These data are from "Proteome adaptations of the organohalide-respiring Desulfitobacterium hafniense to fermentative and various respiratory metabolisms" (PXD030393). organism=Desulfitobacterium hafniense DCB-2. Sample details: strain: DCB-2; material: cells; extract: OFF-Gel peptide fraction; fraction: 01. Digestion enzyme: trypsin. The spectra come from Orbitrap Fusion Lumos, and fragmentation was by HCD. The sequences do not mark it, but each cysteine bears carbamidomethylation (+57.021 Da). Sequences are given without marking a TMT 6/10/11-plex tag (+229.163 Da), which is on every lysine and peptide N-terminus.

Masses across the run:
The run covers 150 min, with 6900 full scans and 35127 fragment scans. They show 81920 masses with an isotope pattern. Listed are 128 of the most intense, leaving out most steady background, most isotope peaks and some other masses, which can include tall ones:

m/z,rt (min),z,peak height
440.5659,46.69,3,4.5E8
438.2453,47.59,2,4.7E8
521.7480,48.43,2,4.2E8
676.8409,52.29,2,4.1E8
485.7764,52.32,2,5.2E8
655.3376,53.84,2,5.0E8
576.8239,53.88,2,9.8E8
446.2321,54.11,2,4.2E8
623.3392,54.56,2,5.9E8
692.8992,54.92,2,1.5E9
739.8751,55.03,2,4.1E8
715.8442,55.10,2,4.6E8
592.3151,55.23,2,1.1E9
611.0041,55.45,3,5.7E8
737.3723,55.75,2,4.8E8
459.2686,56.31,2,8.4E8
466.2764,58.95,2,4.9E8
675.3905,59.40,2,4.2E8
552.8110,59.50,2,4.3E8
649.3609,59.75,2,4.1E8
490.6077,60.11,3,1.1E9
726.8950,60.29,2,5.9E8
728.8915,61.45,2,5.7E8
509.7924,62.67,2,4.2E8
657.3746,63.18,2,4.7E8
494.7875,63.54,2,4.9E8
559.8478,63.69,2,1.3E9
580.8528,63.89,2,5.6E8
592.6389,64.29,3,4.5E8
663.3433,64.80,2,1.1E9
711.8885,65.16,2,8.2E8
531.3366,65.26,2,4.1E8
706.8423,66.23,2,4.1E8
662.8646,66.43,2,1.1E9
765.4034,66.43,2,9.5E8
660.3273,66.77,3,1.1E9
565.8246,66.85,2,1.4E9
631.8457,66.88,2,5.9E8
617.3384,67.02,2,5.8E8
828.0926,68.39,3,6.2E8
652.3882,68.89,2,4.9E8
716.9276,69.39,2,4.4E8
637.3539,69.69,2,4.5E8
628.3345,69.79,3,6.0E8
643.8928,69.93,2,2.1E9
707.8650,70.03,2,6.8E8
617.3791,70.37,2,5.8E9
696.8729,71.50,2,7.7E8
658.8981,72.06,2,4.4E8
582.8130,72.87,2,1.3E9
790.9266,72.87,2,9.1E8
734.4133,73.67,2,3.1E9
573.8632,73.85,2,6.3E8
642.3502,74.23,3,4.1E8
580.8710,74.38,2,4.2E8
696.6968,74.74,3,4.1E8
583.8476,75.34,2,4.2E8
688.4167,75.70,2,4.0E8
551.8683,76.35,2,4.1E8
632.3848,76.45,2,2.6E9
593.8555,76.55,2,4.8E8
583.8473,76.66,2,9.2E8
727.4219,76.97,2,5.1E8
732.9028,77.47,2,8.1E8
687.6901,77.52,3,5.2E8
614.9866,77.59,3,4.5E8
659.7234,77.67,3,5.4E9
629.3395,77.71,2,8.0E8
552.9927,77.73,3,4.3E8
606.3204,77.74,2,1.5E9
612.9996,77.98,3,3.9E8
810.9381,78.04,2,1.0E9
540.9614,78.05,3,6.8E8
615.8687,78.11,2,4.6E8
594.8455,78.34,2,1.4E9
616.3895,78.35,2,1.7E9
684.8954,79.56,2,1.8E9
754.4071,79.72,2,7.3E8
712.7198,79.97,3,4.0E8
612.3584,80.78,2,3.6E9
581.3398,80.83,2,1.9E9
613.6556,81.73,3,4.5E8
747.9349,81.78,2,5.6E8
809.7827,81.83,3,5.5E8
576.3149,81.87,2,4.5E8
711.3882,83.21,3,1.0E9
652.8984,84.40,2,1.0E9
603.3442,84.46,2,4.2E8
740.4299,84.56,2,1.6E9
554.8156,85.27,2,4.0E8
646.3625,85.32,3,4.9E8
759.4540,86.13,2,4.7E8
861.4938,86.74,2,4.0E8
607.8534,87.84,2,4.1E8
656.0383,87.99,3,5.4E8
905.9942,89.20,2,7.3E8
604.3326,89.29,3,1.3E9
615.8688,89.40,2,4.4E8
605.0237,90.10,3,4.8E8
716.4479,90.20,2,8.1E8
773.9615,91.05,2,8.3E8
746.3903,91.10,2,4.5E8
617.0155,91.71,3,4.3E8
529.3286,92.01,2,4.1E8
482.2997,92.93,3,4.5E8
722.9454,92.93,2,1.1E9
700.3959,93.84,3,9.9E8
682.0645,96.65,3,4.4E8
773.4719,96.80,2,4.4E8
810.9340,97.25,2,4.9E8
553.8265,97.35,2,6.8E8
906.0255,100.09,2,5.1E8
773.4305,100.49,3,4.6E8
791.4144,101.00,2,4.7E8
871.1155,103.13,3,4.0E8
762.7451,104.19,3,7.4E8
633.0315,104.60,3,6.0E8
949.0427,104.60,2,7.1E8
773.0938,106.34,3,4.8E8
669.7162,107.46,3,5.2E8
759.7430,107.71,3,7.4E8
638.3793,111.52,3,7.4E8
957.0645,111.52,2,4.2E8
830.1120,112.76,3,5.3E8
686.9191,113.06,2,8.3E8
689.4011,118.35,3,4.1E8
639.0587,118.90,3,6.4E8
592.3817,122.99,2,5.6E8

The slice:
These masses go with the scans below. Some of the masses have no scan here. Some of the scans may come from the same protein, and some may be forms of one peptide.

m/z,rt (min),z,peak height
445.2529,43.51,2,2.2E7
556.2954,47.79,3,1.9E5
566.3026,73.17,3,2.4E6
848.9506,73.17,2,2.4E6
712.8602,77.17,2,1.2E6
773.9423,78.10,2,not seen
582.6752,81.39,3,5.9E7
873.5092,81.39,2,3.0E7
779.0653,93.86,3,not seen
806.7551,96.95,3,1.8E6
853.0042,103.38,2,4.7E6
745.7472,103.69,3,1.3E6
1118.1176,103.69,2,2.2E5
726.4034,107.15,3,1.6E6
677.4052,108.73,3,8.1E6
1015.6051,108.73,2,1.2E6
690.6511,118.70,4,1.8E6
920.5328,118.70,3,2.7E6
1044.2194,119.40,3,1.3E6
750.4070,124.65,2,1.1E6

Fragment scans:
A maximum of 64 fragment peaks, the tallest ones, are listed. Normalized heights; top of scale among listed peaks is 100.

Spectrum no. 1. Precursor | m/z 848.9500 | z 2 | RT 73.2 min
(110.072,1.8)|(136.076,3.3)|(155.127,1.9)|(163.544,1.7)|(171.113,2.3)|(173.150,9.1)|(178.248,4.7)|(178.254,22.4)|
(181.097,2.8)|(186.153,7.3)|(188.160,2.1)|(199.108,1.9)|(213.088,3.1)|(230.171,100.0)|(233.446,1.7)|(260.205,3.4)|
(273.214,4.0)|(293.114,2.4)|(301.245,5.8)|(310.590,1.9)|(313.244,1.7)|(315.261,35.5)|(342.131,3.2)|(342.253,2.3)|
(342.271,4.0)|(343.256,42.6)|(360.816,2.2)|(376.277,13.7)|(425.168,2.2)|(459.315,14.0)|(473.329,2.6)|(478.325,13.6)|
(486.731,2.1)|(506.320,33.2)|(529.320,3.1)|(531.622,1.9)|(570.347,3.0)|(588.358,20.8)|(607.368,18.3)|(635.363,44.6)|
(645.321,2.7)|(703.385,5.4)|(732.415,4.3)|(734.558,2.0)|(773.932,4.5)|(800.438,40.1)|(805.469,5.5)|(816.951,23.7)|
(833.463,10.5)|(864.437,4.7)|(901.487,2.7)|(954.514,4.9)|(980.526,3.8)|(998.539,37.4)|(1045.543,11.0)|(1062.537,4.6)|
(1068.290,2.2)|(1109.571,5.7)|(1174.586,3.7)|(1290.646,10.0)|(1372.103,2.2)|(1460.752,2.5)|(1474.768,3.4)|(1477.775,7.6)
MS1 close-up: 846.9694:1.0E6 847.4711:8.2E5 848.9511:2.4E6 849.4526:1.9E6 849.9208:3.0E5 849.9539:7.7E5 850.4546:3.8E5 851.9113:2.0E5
Peak identities: 136.076 Y immonium, 230.171 whole tag, 315.261 a1, 342.131 PDE internal, 343.256 b1, 376.277 y1, 459.315 y2-CH4SO, 478.325 a2, 506.320 b2, 588.358 y3-CH4SO, 607.368 a3, 635.363 b3, 703.385 y4-CH4SO, 732.415 b4, 800.438 y5-CH4SO, 805.469 a5, 816.951 precursor-CH4SO^2+, 833.463 b5, 864.437 y5, 901.487 y6-CH4SO, 998.539 y7-CH4SO, 1045.543 b7, 1062.537 y7, 1174.586 b8, 1290.646 y9-CH4SO
Possible identities:
1) IYEPTPDEM[Oxidation]K - 99%
Protein: TRAP dicarboxylate transporter, DctP subunit (Dhaf_4633, B8FXN3)

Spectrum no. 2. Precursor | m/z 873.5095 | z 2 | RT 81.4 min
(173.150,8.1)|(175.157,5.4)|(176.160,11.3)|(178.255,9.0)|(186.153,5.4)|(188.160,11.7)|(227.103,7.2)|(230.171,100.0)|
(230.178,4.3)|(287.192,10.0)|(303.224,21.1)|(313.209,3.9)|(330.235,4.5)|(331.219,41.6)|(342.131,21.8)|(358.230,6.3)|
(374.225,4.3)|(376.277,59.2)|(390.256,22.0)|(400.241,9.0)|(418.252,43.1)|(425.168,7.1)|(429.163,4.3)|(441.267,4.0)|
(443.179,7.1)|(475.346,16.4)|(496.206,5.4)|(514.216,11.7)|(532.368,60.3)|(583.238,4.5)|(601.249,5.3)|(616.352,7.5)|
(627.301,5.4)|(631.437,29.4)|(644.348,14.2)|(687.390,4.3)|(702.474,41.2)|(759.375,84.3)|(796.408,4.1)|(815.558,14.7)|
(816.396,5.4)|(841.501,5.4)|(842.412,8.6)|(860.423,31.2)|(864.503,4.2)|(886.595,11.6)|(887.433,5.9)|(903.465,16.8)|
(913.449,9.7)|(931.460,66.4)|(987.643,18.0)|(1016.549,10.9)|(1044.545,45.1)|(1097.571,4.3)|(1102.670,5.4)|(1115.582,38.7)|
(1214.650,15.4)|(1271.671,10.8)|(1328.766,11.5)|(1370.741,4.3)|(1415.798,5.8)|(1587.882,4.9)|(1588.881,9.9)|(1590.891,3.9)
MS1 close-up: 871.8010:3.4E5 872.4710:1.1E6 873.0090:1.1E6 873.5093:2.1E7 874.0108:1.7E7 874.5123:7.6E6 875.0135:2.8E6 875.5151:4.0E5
Peak identities: 227.103 PE internal, 230.171 whole tag, 303.224 a1, 331.219 b1, 342.131 PED internal, 376.277 y1, 390.256 a2, 400.241 b2-H2O, 418.252 b2, 429.163 SPED internal, 443.179 PEDT internal, 475.346 y2, 514.216 PEDTA internal, 532.368 y3, 616.352 a4, 627.301 PEDTAI internal, 631.437 y4, 644.348 b4, 702.474 y5, 759.375 b5, 815.558 y6, 842.412 b6-H2O, 860.423 b6, 864.503 precursor-H2O^2+, 886.595 y7, 903.465 a7, 913.449 b7-H2O, 931.460 b7, 987.643 y8, 1016.549 a8, 1044.545 b8, 1097.571 b9-H2O, 1102.670 y9, 1115.582 b9, 1214.650 b10, 1271.671 b11, 1328.766 y11, 1370.741 b12, 1415.798 y12
Possible identities:
1) TSPEDTAIAVGVK - 99%
Protein: Extracellular solute-binding protein family 3 (Dhaf_2296, B8FT93)

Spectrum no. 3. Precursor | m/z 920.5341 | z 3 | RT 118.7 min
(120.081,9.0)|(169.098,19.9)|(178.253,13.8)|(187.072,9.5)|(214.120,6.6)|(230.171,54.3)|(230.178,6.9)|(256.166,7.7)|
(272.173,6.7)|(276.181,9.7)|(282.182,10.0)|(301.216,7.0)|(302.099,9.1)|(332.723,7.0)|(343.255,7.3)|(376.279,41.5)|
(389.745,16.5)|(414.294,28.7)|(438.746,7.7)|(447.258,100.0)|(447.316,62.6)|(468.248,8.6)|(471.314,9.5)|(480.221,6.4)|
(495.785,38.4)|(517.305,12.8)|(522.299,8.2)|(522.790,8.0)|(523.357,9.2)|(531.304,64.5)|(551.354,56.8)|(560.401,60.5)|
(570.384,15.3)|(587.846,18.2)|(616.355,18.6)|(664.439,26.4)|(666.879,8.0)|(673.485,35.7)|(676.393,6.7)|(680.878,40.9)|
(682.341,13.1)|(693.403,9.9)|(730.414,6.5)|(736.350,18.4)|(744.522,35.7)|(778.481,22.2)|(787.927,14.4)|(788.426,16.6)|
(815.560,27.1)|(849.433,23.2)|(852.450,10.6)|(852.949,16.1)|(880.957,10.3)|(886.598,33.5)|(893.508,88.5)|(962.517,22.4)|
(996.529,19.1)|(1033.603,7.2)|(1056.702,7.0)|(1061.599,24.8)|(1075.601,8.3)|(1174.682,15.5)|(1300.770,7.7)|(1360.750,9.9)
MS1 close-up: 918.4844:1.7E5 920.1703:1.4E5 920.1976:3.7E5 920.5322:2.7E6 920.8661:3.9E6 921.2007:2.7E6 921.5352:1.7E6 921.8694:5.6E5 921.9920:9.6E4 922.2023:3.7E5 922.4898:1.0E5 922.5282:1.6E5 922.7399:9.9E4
Peak identities: 169.098 PA internal, 187.072 GE internal, 214.120 AAA internal, 230.171 whole tag, 256.166 IAA internal, 276.181 b3^2+, 282.182 PAL internal, 302.099 DEG internal, 332.723 b4^2+, 376.279 y1, 389.745 b5^2+, 414.294 b2, 438.746 b6-NH3^2+, 447.258 b6^2+, 447.316 y2, 468.248 PALGE internal, 480.221 HIND internal, 495.785 b7^2+, 522.299 b8-H2O^2+, 522.790 b8-NH3^2+, 523.357 a3, 531.304 b8^2+, 551.354 b3, 560.401 y3, 587.846 b9^2+, 616.355 b10^2+, 664.439 b4, 673.485 y4, 680.878 b11^2+, 730.414 b12^2+, 744.522 y5, 778.481 b5, 787.927 b13^2+, 788.426 b13^2+ isotope, 815.560 y6, 852.450 b14^2+, 852.949 b14^2+ isotope, 880.957 b15^2+, 886.598 y7, 893.508 b6, 1033.603 a8, 1056.702 y9, 1061.599 b8, 1174.682 b9, 1300.770 y11, 1360.750 b11
Possible identities:
1) AIHINDPALGEVDEGIAAAILAK - 99%
Protein: Electron transfer flavoprotein subunit beta (Dhaf_2862, B8FXG6)

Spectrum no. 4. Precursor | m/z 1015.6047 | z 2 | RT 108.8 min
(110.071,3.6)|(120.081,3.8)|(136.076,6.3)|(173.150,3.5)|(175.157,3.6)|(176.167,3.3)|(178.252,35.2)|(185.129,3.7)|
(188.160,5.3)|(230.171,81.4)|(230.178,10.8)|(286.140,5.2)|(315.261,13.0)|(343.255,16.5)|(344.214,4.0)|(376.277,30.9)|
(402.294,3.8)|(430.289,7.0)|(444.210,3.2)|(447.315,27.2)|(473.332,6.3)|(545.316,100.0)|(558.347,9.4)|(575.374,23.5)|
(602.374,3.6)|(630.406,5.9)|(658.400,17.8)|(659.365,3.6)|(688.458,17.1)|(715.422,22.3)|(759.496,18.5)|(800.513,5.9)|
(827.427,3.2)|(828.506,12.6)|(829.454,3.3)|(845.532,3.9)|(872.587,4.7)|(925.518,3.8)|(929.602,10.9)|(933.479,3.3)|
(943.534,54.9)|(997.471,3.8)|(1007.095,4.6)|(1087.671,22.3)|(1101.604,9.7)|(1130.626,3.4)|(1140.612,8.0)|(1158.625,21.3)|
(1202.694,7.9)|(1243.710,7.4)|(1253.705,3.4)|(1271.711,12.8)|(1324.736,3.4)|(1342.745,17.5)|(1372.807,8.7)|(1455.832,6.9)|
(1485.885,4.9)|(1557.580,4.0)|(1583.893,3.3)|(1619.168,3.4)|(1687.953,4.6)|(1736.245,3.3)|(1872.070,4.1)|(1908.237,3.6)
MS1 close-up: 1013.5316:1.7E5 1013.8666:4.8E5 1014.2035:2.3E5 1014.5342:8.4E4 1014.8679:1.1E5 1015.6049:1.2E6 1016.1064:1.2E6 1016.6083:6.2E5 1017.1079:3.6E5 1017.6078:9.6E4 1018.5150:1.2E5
Peak identities: 185.129 LA internal, 230.171 whole tag, 286.140 DIG internal, 315.261 a1, 343.255 b1, 376.277 y1, 402.294 a2, 430.289 b2, 447.315 y2, 545.316 b3, 558.347 y3-NH3, 575.374 y3, 630.406 a4, 658.400 b4, 688.458 y4, 715.422 b5, 759.496 y5, 800.513 a6, 828.506 b6, 872.587 y6, 925.518 b7-H2O, 929.602 y7, 943.534 b7, 1007.095 precursor-NH3^2+, 1087.671 y9, 1101.604 b9, 1130.626 a10, 1140.612 b10-H2O, 1158.625 b10, 1202.694 y10, 1243.710 a11, 1253.705 b11-H2O, 1271.711 b11, 1324.736 b12-H2O, 1342.745 b12, 1372.807 y12, 1455.832 b13, 1485.885 y13, 1583.893 b14, 1687.953 y15
Possible identities:
1) LSDIGLDASGLALQAK - 99%
Protein: Electron transfer flavoprotein subunit beta (Dhaf_2862, B8FXG6)

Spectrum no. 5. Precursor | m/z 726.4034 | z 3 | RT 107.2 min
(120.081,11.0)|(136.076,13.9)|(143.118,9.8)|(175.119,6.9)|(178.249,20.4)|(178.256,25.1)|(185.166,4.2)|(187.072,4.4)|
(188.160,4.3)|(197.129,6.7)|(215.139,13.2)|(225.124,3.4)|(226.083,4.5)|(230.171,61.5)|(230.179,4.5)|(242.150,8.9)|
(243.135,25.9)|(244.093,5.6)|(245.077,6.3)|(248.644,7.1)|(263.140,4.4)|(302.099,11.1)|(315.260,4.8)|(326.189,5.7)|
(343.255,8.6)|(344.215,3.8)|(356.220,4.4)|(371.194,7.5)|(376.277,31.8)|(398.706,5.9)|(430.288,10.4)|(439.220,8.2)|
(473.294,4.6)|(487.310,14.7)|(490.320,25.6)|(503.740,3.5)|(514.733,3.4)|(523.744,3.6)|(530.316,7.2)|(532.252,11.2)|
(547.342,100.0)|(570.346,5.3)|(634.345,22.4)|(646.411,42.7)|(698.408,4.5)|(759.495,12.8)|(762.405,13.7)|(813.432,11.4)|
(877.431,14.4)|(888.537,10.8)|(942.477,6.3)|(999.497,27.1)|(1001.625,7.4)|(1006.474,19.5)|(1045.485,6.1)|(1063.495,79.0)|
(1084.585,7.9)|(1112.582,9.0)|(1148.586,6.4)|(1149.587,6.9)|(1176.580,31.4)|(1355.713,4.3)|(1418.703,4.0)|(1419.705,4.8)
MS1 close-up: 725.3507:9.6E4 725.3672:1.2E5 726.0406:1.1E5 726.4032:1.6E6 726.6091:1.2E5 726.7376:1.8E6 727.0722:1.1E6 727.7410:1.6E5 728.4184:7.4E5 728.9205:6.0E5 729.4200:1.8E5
Peak identities: 187.072 EG internal, 215.139 LE-CO internal, 225.124 LE-H2O internal, 230.171 whole tag, 243.135 LE internal, 244.093 QD internal, 245.077 DE internal, 302.099 DEG internal, 315.260 a1, 343.255 b1, 356.220 ILE internal, 376.277 y1, 430.288 b2, 473.294 y2-NH3, 487.310 b3, 490.320 y2, 530.316 y3-NH3, 547.342 y3, 570.346 b4-CH4SO, 634.345 b4, 646.411 y4, 698.408 b5-CH4SO, 759.495 y5, 762.405 b5, 813.432 b6-CH4SO, 877.431 b6, 888.537 y6, 942.477 b7-CH4SO, 999.497 b8-CH4SO, 1001.625 y7, 1006.474 b7, 1045.485 b8-H2O, 1063.495 b8, 1112.582 b9-CH4SO, 1148.586 a9, 1149.587 a9 isotope, 1176.580 b9, 1418.703 b11, 1419.705 b11 isotope
Possible identities:
1) LSGM[Oxidation]QDEGILELVGNK - 99%
Protein: Transcriptional regulator, Crp/Fnr family (Dhaf_1167, B8G111)

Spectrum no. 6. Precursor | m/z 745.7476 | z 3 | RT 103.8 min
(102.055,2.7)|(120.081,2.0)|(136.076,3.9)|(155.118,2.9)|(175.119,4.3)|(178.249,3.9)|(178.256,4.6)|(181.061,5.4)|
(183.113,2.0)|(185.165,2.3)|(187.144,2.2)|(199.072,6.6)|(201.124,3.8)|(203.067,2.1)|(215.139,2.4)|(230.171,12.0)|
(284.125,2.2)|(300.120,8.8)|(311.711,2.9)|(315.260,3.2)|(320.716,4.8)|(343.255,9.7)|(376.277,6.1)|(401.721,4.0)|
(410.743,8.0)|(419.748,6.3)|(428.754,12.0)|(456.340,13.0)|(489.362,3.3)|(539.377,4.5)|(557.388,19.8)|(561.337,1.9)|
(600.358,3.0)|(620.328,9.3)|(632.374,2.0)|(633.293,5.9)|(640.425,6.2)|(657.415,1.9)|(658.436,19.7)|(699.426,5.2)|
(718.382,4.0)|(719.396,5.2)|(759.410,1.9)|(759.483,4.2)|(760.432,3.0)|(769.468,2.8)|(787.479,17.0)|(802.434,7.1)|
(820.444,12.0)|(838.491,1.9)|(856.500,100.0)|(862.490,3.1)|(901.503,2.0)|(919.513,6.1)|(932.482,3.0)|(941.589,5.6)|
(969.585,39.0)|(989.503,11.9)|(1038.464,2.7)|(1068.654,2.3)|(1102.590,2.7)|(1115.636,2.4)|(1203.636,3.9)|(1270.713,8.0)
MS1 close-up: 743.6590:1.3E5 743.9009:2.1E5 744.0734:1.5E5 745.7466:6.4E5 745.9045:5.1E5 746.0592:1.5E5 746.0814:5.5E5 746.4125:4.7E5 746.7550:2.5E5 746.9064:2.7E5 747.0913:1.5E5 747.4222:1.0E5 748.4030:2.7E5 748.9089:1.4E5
Peak identities: 102.055 E immonium, 120.081 F immonium, 175.119 y1, 230.171 whole tag, 561.337 y5, 620.328 b4, 632.374 y6, 719.396 b5, 760.432 y7, 802.434 b6-H2O, 820.444 b6, 919.513 b7, 932.482 y9, 989.503 y10, 1102.590 y11, 1115.636 b9-H2O, 1203.636 y12
Possible identities:
1) FGGEVTVITLGGDQATATIR - 99%
Protein: Electron transfer flavoprotein subunit beta (Dhaf_2862, B8FXG6)

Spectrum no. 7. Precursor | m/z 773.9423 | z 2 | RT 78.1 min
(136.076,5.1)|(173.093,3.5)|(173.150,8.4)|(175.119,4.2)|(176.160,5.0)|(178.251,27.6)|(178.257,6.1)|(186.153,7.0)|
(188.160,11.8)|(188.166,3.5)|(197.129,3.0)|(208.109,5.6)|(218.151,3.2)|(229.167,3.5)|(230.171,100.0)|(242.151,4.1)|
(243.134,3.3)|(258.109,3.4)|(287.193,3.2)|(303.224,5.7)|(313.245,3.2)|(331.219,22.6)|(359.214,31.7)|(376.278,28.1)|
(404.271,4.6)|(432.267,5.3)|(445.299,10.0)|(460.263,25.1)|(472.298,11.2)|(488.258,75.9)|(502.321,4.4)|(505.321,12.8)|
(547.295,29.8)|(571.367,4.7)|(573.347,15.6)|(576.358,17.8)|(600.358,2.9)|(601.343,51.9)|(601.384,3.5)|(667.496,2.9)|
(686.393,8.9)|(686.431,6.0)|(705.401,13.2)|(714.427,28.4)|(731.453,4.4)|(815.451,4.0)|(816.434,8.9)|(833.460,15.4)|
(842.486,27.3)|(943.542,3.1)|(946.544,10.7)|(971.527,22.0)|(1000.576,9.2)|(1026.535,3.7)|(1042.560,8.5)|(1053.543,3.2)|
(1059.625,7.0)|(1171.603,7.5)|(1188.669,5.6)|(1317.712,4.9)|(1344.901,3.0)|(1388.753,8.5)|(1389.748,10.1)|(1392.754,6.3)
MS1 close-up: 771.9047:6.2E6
Peak identities: 230.171 whole tag, 242.151 IQ internal, 243.134 EL internal, 258.109 QE internal, 331.219 a1, 359.214 b1, 376.278 y1, 460.263 a2, 488.258 b2, 505.321 y2, 573.347 a3, 576.358 y3, 601.343 b3, 686.431 a4, 705.401 y4, 714.427 b4, 815.451 y5-H2O, 816.434 y5-NH3, 833.460 y5, 842.486 b5, 946.544 y6, 971.527 b6, 1042.560 b7, 1059.625 y7, 1171.603 b8, 1188.669 y8
Possible identities:
1) EELIQEAEK - 99%
Protein: Probable butyrate:acetyl-CoA coenzyme A-transferase (Dhaf_4529, B8FWN2)

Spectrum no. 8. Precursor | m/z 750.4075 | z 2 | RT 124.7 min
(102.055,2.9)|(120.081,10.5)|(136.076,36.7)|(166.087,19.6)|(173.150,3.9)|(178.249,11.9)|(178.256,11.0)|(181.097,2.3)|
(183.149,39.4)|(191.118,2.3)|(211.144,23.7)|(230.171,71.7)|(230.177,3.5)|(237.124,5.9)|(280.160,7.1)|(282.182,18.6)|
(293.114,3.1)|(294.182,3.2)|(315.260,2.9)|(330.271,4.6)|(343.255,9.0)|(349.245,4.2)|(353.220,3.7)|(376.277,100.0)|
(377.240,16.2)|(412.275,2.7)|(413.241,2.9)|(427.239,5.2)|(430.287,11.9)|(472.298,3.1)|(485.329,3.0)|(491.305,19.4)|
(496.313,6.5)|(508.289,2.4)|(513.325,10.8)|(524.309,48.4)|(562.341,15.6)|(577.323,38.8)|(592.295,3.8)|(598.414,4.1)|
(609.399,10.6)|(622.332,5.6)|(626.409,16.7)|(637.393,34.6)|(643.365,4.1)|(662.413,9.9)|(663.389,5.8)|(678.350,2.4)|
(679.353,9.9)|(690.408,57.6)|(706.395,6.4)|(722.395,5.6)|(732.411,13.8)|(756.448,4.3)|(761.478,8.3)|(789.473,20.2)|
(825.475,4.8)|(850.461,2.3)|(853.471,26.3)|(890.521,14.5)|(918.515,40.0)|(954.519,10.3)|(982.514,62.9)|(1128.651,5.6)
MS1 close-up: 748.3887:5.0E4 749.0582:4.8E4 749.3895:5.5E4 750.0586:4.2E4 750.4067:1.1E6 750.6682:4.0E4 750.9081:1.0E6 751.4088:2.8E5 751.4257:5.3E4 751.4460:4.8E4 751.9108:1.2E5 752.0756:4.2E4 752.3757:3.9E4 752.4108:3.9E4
Peak identities: 102.055 E immonium, 120.081 F immonium, 136.076 Y immonium, 166.087 y1, 230.171 whole tag, 237.124 y2, 282.182 PLA internal, 315.260 a1, 343.255 b1, 353.220 PLAA internal, 412.275 b2-H2O, 430.287 b2, 513.325 b3-CH4SO, 577.323 b3, 626.409 b4-CH4SO, 662.413 a4, 690.408 b4, 789.473 b5-CH4SO, 825.475 a5, 853.471 b5, 918.515 b6-CH4SO, 954.519 a6, 982.514 b6, 1128.651 b8-CH4SO
Possible identities:
1) LSM[Oxidation]LYEPLAAF - 99%
Protein: Peptidase C39-like domain-containing protein (Dhaf_4029, B8FT23)

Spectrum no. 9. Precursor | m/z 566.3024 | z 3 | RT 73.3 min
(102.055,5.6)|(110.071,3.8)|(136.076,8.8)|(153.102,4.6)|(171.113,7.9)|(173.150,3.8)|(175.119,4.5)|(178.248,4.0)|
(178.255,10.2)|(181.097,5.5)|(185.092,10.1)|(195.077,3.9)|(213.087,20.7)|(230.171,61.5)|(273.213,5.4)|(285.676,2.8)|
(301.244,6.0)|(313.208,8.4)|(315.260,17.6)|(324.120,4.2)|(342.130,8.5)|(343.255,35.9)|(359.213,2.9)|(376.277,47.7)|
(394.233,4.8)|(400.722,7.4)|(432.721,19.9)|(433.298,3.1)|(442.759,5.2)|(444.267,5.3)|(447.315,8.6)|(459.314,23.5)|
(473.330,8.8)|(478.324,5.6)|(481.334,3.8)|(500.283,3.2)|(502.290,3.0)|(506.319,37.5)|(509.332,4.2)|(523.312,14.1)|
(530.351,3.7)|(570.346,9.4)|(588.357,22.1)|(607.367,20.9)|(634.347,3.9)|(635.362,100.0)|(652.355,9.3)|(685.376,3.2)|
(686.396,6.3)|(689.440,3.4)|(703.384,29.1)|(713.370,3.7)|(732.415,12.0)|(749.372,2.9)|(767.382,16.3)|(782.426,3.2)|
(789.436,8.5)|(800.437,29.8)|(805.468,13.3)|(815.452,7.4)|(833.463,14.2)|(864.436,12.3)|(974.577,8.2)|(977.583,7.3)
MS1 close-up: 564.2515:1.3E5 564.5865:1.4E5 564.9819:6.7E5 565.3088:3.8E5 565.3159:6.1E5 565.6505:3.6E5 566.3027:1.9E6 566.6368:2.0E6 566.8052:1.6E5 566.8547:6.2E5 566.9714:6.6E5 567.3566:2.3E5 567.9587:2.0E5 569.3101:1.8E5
Same neutral mass as scan 1, at another charge and at about the same time. Shared peaks include scan 1's b1, b2, b3, b4, b5, y1 and y5.
Peak identities: 102.055 E immonium, 136.076 Y immonium, 185.092 PD-CO internal, 213.087 PD internal, 230.171 whole tag, 315.260 a1, 324.120 PDE-H2O internal, 342.130 PDE internal, 343.255 b1, 376.277 y1, 400.722 y5-CH4SO^2+, 432.721 y5^2+, 459.314 y2-CH4SO, 478.324 a2, 506.319 b2, 523.312 y2, 588.357 y3-CH4SO, 607.367 a3, 634.347 y3-H2O, 635.362 b3, 652.355 y3, 703.384 y4-CH4SO, 732.415 b4, 749.372 y4-H2O, 767.382 y4, 800.437 y5-CH4SO, 805.468 a5, 815.452 b5-H2O, 833.463 b5, 864.436 y5
Possible identities:
1) IYEPTPDEM[Oxidation]K - 99%
Protein: TRAP dicarboxylate transporter, DctP subunit (Dhaf_4633, B8FXN3)

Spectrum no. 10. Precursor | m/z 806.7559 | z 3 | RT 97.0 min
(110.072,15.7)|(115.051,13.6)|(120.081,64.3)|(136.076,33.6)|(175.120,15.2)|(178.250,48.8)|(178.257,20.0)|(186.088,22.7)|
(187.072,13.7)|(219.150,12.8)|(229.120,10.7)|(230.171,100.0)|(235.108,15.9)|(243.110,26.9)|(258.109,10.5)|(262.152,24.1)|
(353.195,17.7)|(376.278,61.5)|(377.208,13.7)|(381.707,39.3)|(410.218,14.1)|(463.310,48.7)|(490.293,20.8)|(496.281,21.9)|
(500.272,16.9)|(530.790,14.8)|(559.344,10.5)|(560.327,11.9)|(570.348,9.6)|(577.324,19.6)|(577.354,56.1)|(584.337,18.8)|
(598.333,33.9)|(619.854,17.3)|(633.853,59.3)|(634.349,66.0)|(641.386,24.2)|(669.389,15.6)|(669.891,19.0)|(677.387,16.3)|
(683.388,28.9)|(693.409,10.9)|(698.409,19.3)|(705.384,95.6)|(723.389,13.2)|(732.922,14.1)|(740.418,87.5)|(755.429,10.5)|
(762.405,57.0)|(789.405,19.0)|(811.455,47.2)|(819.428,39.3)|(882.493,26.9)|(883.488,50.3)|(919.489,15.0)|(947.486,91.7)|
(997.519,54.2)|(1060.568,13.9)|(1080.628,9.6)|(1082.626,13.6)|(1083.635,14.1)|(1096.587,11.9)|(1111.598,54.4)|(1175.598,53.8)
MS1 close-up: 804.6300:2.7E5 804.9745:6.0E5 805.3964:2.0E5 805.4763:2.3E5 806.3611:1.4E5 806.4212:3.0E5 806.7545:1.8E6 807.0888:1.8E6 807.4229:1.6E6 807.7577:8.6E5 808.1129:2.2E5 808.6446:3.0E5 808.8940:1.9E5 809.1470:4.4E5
Peak identities: 115.051 GG internal, 120.081 F immonium, 136.076 Y immonium, 186.088 GQ internal, 187.072 DA internal, 229.120 LD internal, 230.171 whole tag, 235.108 AY internal, 243.110 GGQ internal, 258.109 DAA internal, 376.278 y1, 377.208 b1, 463.310 y2, 490.293 b2, 559.344 y3-H2O, 560.327 y3-NH3, 570.348 b4-CH4SO, 577.324 b3, 577.354 y3, 634.349 b4, 641.386 b5-CH4SO, 677.387 a5, 698.409 b6-CH4SO, 705.384 b5, 723.389 y4-NH3, 740.418 y4, 755.429 b7-CH4SO, 762.405 b6, 811.455 y5, 819.428 b7, 882.493 y6, 883.488 b8-CH4SO, 919.489 a8, 947.486 b8, 997.519 y7, 1060.568 b9, 1096.587 y8, 1111.598 b10-CH4SO, 1175.598 b10
Possible identities:
1) M[Oxidation]ISGAGGQLDFVDAAYNSK - 99%
Protein: Probable butyrate:acetyl-CoA coenzyme A-transferase (Dhaf_4529, B8FWN2)

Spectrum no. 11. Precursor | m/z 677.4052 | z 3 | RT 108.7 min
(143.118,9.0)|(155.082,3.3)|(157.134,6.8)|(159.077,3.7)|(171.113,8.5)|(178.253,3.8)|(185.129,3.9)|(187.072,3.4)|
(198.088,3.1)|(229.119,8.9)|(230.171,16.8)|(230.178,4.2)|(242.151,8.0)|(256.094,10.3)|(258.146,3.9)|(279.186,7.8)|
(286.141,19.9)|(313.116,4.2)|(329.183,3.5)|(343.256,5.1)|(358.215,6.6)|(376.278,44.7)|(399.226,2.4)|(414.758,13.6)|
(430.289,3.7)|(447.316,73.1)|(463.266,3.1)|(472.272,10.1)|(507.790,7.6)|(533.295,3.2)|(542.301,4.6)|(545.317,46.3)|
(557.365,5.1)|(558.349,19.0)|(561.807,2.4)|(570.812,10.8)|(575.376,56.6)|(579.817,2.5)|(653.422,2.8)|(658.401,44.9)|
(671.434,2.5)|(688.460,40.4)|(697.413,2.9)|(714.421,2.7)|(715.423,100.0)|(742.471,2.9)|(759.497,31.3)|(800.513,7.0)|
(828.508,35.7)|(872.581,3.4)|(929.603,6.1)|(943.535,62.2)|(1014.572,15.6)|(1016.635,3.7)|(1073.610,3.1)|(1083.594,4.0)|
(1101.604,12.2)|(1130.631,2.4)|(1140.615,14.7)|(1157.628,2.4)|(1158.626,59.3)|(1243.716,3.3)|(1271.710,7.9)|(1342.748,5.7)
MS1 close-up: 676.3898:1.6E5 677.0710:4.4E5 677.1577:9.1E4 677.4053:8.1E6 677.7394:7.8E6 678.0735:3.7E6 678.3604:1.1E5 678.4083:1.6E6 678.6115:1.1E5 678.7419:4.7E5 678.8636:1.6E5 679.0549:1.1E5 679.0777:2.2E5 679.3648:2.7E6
The same neutral mass as scan 4, at another charge and at about the same time. Shared peaks include scan 4's b12, y1, y2, y3, y4, y5, y6 and y7.
Peak identities: 143.118 IG-CO internal, 157.134 LA-CO internal, 159.077 AS internal, 171.113 IG internal, 185.129 LA internal, 187.072 DA internal, 229.119 DI internal, 230.171 whole tag, 242.151 LQ internal, 258.146 SGL internal, 286.141 DIG internal, 329.183 ASGL internal, 343.256 b1, 376.278 y1, 399.226 DIGL internal, 430.289 b2, 447.316 y2, 545.317 b3, 557.365 y3-H2O, 558.349 y3-NH3, 575.376 y3, 658.401 b4, 671.434 y4-NH3, 688.460 y4, 697.413 b5-H2O, 715.423 b5, 742.471 y5-NH3, 759.497 y5, 800.513 a6, 828.508 b6, 872.581 y6, 929.603 y7, 943.535 b7, 1014.572 b8, 1016.635 y8, 1073.610 a9, 1083.594 b9-H2O, 1101.604 b9, 1130.631 a10, 1140.615 b10-H2O, 1158.626 b10, 1243.716 a11, 1271.710 b11, 1342.748 b12
Possible identities:
1) LSDIGLDASGLALQAK - 99%
Protein: Electron transfer flavoprotein subunit beta (Dhaf_2862, B8FXG6)

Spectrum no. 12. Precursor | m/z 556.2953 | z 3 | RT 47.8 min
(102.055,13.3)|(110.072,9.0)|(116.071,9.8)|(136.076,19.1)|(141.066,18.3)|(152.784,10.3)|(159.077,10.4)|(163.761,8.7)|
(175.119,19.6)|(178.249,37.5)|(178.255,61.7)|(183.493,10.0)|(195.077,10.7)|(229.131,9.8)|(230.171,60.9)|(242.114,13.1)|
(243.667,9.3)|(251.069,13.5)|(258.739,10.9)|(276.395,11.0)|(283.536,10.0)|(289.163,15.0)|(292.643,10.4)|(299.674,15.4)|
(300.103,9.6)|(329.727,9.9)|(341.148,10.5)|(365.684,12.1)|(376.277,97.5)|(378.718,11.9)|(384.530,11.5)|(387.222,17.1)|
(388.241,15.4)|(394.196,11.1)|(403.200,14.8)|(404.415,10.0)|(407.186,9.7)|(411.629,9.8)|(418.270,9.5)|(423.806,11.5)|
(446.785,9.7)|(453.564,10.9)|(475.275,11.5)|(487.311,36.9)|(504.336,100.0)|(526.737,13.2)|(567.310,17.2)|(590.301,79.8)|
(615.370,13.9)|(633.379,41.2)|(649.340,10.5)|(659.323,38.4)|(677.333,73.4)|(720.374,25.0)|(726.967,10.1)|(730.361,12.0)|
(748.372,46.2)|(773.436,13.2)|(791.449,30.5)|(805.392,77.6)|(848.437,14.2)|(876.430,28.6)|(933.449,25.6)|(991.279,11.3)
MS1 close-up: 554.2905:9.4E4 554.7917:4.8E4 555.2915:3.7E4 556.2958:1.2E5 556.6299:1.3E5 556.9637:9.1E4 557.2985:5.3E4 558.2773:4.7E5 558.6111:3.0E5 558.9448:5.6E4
Peak identities: 102.055 E immonium, 141.066 SA-H2O internal, 159.077 SA internal, 230.171 whole tag, 376.277 y1, 387.222 y5-H2O^2+, 388.241 b2, 475.275 b3, 487.311 y2-NH3, 504.336 y2, 590.301 b4, 615.370 y3-H2O, 633.379 y3, 649.340 a5, 659.323 b5-H2O, 677.333 b5, 720.374 a6, 730.361 b6-H2O, 748.372 b6, 773.436 y5-H2O, 791.449 y5, 805.392 b7, 848.437 a8, 876.430 b8, 933.449 b9
Possible identities:
1) ASSDSAGAGTEQK - 99%
Protein: TRAP dicarboxylate transporter, DctP subunit (Dhaf_4633, B8FXN3)

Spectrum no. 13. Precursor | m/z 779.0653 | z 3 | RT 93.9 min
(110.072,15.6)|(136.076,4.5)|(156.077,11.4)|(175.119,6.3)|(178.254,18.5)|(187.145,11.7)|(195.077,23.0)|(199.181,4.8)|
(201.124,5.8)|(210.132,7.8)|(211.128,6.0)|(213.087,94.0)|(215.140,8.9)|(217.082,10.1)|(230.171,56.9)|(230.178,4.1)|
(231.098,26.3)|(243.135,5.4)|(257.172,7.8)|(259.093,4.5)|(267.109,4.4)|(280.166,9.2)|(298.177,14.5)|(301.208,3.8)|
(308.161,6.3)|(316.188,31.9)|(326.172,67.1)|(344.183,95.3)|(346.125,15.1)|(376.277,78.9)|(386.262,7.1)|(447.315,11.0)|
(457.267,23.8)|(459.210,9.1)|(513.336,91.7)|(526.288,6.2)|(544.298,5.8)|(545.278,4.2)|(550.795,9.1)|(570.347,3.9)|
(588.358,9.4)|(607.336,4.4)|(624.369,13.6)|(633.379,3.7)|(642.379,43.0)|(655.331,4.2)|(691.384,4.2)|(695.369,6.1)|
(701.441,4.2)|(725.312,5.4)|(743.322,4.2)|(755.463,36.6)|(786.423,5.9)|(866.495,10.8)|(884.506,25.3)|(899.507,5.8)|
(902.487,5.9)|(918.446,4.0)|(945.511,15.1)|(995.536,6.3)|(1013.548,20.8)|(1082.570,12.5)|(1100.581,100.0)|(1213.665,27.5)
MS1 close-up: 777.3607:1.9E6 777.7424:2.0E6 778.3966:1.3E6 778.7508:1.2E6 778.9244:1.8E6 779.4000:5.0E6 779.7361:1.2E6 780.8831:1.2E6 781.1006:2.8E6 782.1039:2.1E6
Peak identities: 175.119 y1, 230.171 whole tag, 386.262 b2, 570.347 b4-H2O, 588.358 b4, 701.441 b5, 918.446 y8, 945.511 b7
Possible identities:
1) GVTTLEDLGSTNGTWVNGER - 90%
Protein: FHA domain containing protein (Dhaf_3848, B8FS76)

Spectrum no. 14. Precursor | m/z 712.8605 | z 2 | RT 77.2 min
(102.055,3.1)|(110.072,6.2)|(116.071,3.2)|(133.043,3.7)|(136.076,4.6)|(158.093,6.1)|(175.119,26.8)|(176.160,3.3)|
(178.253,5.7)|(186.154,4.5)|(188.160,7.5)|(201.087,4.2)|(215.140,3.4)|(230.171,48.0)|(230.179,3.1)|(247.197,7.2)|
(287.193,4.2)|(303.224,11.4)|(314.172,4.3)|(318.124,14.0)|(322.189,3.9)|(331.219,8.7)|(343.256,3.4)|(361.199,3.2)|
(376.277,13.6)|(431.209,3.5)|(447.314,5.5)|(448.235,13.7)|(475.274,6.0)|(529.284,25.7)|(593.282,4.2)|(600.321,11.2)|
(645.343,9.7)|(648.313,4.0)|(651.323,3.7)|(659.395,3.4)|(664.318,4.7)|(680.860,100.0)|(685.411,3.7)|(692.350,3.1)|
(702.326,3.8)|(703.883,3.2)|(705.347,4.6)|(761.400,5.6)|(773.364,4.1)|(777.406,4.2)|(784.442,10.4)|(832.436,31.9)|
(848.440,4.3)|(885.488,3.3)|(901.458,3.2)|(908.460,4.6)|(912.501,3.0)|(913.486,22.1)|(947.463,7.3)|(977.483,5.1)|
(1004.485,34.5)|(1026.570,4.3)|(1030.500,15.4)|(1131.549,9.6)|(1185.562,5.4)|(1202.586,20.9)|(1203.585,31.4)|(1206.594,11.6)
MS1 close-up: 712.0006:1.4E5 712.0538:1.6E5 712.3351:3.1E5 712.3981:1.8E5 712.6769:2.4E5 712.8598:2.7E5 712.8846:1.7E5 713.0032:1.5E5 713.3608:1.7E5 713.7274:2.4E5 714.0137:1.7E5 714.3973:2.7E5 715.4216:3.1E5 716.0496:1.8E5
Peak identities: 102.055 E immonium, 133.043 C(cam) immonium, 158.093 y1-NH3, 175.119 y1, 230.171 whole tag, 303.224 a1, 314.172 LAE internal, 318.124 y2-NH3, 331.219 b1, 431.209 y3-NH3, 448.235 y3, 529.284 b3-CH4SO, 593.282 b3, 600.321 b4-CH4SO, 648.313 y5, 664.318 b4, 680.860 precursor-CH4SO^2+, 761.400 y6, 777.406 b5, 784.442 b6-CH4SO, 832.436 y7, 848.440 b6, 913.486 b7-CH4SO, 947.463 y8, 977.483 b7, 1026.570 b8-CH4SO, 1030.500 y9-CH4SO
Possible identities:
1) TM[Oxidation]DALAELCR - 99%
Protein: Cysteine-rich domain-containing protein (Dhaf_3863, B8FS91)

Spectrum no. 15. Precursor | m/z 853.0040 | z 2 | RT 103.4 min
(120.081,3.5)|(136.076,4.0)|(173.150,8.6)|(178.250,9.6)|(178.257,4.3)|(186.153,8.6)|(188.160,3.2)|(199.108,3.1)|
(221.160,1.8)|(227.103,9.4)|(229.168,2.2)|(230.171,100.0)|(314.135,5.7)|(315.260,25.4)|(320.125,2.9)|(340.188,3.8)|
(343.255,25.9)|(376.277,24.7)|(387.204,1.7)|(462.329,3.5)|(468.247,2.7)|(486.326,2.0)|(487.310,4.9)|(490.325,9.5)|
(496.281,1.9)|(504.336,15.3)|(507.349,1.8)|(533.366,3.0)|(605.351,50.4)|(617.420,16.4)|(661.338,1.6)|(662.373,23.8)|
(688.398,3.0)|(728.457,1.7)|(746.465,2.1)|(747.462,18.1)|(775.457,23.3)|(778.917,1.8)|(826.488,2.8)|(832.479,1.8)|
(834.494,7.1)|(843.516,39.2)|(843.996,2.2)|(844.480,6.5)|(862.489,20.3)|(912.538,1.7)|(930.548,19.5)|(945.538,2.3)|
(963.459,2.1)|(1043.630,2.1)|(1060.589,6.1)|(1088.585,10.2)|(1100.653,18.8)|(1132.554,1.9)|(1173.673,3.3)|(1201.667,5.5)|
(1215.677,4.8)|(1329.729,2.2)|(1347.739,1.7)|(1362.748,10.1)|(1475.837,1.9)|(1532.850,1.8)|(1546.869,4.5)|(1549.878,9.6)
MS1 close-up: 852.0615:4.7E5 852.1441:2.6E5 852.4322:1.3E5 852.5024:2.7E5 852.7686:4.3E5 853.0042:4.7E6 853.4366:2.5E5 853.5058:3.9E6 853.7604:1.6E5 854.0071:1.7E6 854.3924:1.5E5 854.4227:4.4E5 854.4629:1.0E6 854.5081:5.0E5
Peak identities: 120.081 F immonium, 199.108 PE-CO internal, 227.103 PE internal, 230.171 whole tag, 314.135 SPE internal, 315.260 a1, 320.125 FDG internal, 340.188 PEL internal, 343.255 b1, 376.277 y1, 462.329 a2, 468.247 PELQ internal, 486.326 y2-H2O, 487.310 y2-NH3, 490.325 b2, 504.336 y2, 605.351 b3, 617.420 y3, 662.373 b4, 728.457 y4-H2O, 746.465 y4, 747.462 a5, 775.457 b5, 826.488 y5-NH3, 834.494 a6, 843.516 y5, 843.996 precursor-H2O^2+, 862.489 b6, 912.538 y6-H2O, 930.548 y6, 1043.630 y7, 1060.589 a8, 1088.585 b8, 1100.653 y8, 1173.673 a9, 1201.667 b9, 1215.677 y9, 1329.729 b10, 1362.748 y10
Possible identities:
1) IFDGLSPELQK - 99%
Protein: TRAP dicarboxylate transporter, DctP subunit (Dhaf_4633, B8FXN3)

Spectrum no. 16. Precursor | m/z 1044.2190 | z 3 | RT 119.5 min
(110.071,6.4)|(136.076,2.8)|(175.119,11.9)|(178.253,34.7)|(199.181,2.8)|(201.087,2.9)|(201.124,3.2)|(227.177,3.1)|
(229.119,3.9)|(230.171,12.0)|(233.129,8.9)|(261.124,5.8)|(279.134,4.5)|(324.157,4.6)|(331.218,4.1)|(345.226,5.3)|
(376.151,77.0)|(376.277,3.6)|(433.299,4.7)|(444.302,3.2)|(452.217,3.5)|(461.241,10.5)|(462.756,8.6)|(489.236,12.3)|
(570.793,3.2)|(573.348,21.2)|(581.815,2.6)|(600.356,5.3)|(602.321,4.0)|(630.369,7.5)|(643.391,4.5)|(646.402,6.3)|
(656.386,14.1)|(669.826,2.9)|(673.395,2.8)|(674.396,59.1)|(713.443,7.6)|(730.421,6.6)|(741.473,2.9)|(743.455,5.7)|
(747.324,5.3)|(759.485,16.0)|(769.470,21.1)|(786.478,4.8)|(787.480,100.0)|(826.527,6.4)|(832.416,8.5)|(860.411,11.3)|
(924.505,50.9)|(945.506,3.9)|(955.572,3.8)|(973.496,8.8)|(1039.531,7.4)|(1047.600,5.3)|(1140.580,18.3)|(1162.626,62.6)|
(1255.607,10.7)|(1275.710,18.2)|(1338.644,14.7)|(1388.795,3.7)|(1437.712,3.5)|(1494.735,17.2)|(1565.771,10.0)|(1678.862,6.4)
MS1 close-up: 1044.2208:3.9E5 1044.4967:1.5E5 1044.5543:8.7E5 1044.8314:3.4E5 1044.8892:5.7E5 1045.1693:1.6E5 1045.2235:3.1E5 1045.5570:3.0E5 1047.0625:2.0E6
Peak identities: 110.071 H immonium, 136.076 Y immonium, 175.119 y1, 199.181 II-CO internal, 201.124 DI-CO internal, 227.177 II internal, 229.119 DI internal, 230.171 whole tag, 233.129 PY-CO internal, 261.124 PY internal, 331.218 b1, 345.226 y3, 376.151 PYD internal, 444.302 b2, 462.756 y9^2+, 489.236 IPYD internal, 570.793 y11^2+, 573.348 b3, 602.321 PYDII internal, 643.391 y6, 646.402 a4, 656.386 b4-H2O, 674.396 b4, 730.421 y7, 759.485 a5, 769.470 b5-H2O, 787.480 b5, 924.505 y9, 1039.531 y10, 1047.600 b7, 1140.580 y11, 1162.626 b8, 1255.607 y12, 1275.710 b9, 1338.644 y13-CH4SO, 1388.795 b10, 1437.712 y14-CH4SO, 1494.735 y15-CH4SO, 1565.771 y16-CH4SO, 1678.862 y17-CH4SO
Possible identities:
1) TIETIPYDIILAGVM[Oxidation]DTDHGSAQVAVR - 99%
Protein: Electron transfer flavoprotein subunit beta (Dhaf_2862, B8FXG6)

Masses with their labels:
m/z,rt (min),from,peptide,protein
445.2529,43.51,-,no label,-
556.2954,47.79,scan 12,ASSDSAGAGTEQK,"TRAP dicarboxylate transporter, DctP subunit (B8FXN3)"
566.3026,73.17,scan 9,IYEPTPDEM[Oxidation]K,"TRAP dicarboxylate transporter, DctP subunit (B8FXN3)"
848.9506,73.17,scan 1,IYEPTPDEM[Oxidation]K,"TRAP dicarboxylate transporter, DctP subunit (B8FXN3)"
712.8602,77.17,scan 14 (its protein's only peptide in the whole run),TM[Oxidation]DALAELCR,Cysteine-rich domain-containing protein (B8FS91) (rests on one peptide)
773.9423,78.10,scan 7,EELIQEAEK,Probable butyrate:acetyl-CoA coenzyme A-transferase (B8FWN2)
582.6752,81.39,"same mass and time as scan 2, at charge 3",TSPEDTAIAVGVK,Extracellular solute-binding protein family 3 (B8FT93)
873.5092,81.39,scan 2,TSPEDTAIAVGVK,Extracellular solute-binding protein family 3 (B8FT93)
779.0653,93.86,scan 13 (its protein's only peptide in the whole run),GVTTLEDLGSTNGTWVNGER,FHA domain containing protein (B8FS76) (rests on one peptide)
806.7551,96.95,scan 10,M[Oxidation]ISGAGGQLDFVDAAYNSK,Probable butyrate:acetyl-CoA coenzyme A-transferase (B8FWN2)
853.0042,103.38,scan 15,IFDGLSPELQK,"TRAP dicarboxylate transporter, DctP subunit (B8FXN3)"
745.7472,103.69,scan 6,FGGEVTVITLGGDQATATIR,Electron transfer flavoprotein subunit beta (B8FXG6)
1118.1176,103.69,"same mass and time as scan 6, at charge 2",FGGEVTVITLGGDQATATIR,Electron transfer flavoprotein subunit beta (B8FXG6)
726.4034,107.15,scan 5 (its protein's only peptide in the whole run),LSGM[Oxidation]QDEGILELVGNK,"Transcriptional regulator, Crp/Fnr family (B8G111) (rests on one peptide)"
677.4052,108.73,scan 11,LSDIGLDASGLALQAK,Electron transfer flavoprotein subunit beta (B8FXG6)
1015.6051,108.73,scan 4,LSDIGLDASGLALQAK,Electron transfer flavoprotein subunit beta (B8FXG6)
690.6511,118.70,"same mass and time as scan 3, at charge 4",AIHINDPALGEVDEGIAAAILAK,Electron transfer flavoprotein subunit beta (B8FXG6)
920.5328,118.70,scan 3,AIHINDPALGEVDEGIAAAILAK,Electron transfer flavoprotein subunit beta (B8FXG6)
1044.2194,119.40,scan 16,TIETIPYDIILAGVM[Oxidation]DTDHGSAQVAVR,Electron transfer flavoprotein subunit beta (B8FXG6)
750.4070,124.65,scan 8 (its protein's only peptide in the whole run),LSM[Oxidation]LYEPLAAF,Peptidase C39-like domain-containing protein (B8FT23) (rests on one peptide)

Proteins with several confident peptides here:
- Scans 1, 9, 12 and 15: 3 peptides of TRAP dicarboxylate transporter, DctP subunit (Dhaf_4633, B8FXN3). These scans cover residues 28-40, 260-270 and 305-314 of its 354 residues.
- Scans 3, 4, 6, 11 and 16: 4 peptides of Electron transfer flavoprotein subunit beta (Dhaf_2862, B8FXG6). These scans cover residues 52-71, 81-130 and 204-219 of its 257 residues.
- Scans 7 and 10: 2 peptides of Probable butyrate:acetyl-CoA coenzyme A-transferase (Dhaf_4529, B8FWN2). These scans cover residues 337-355 and 429-437 of its 446 residues.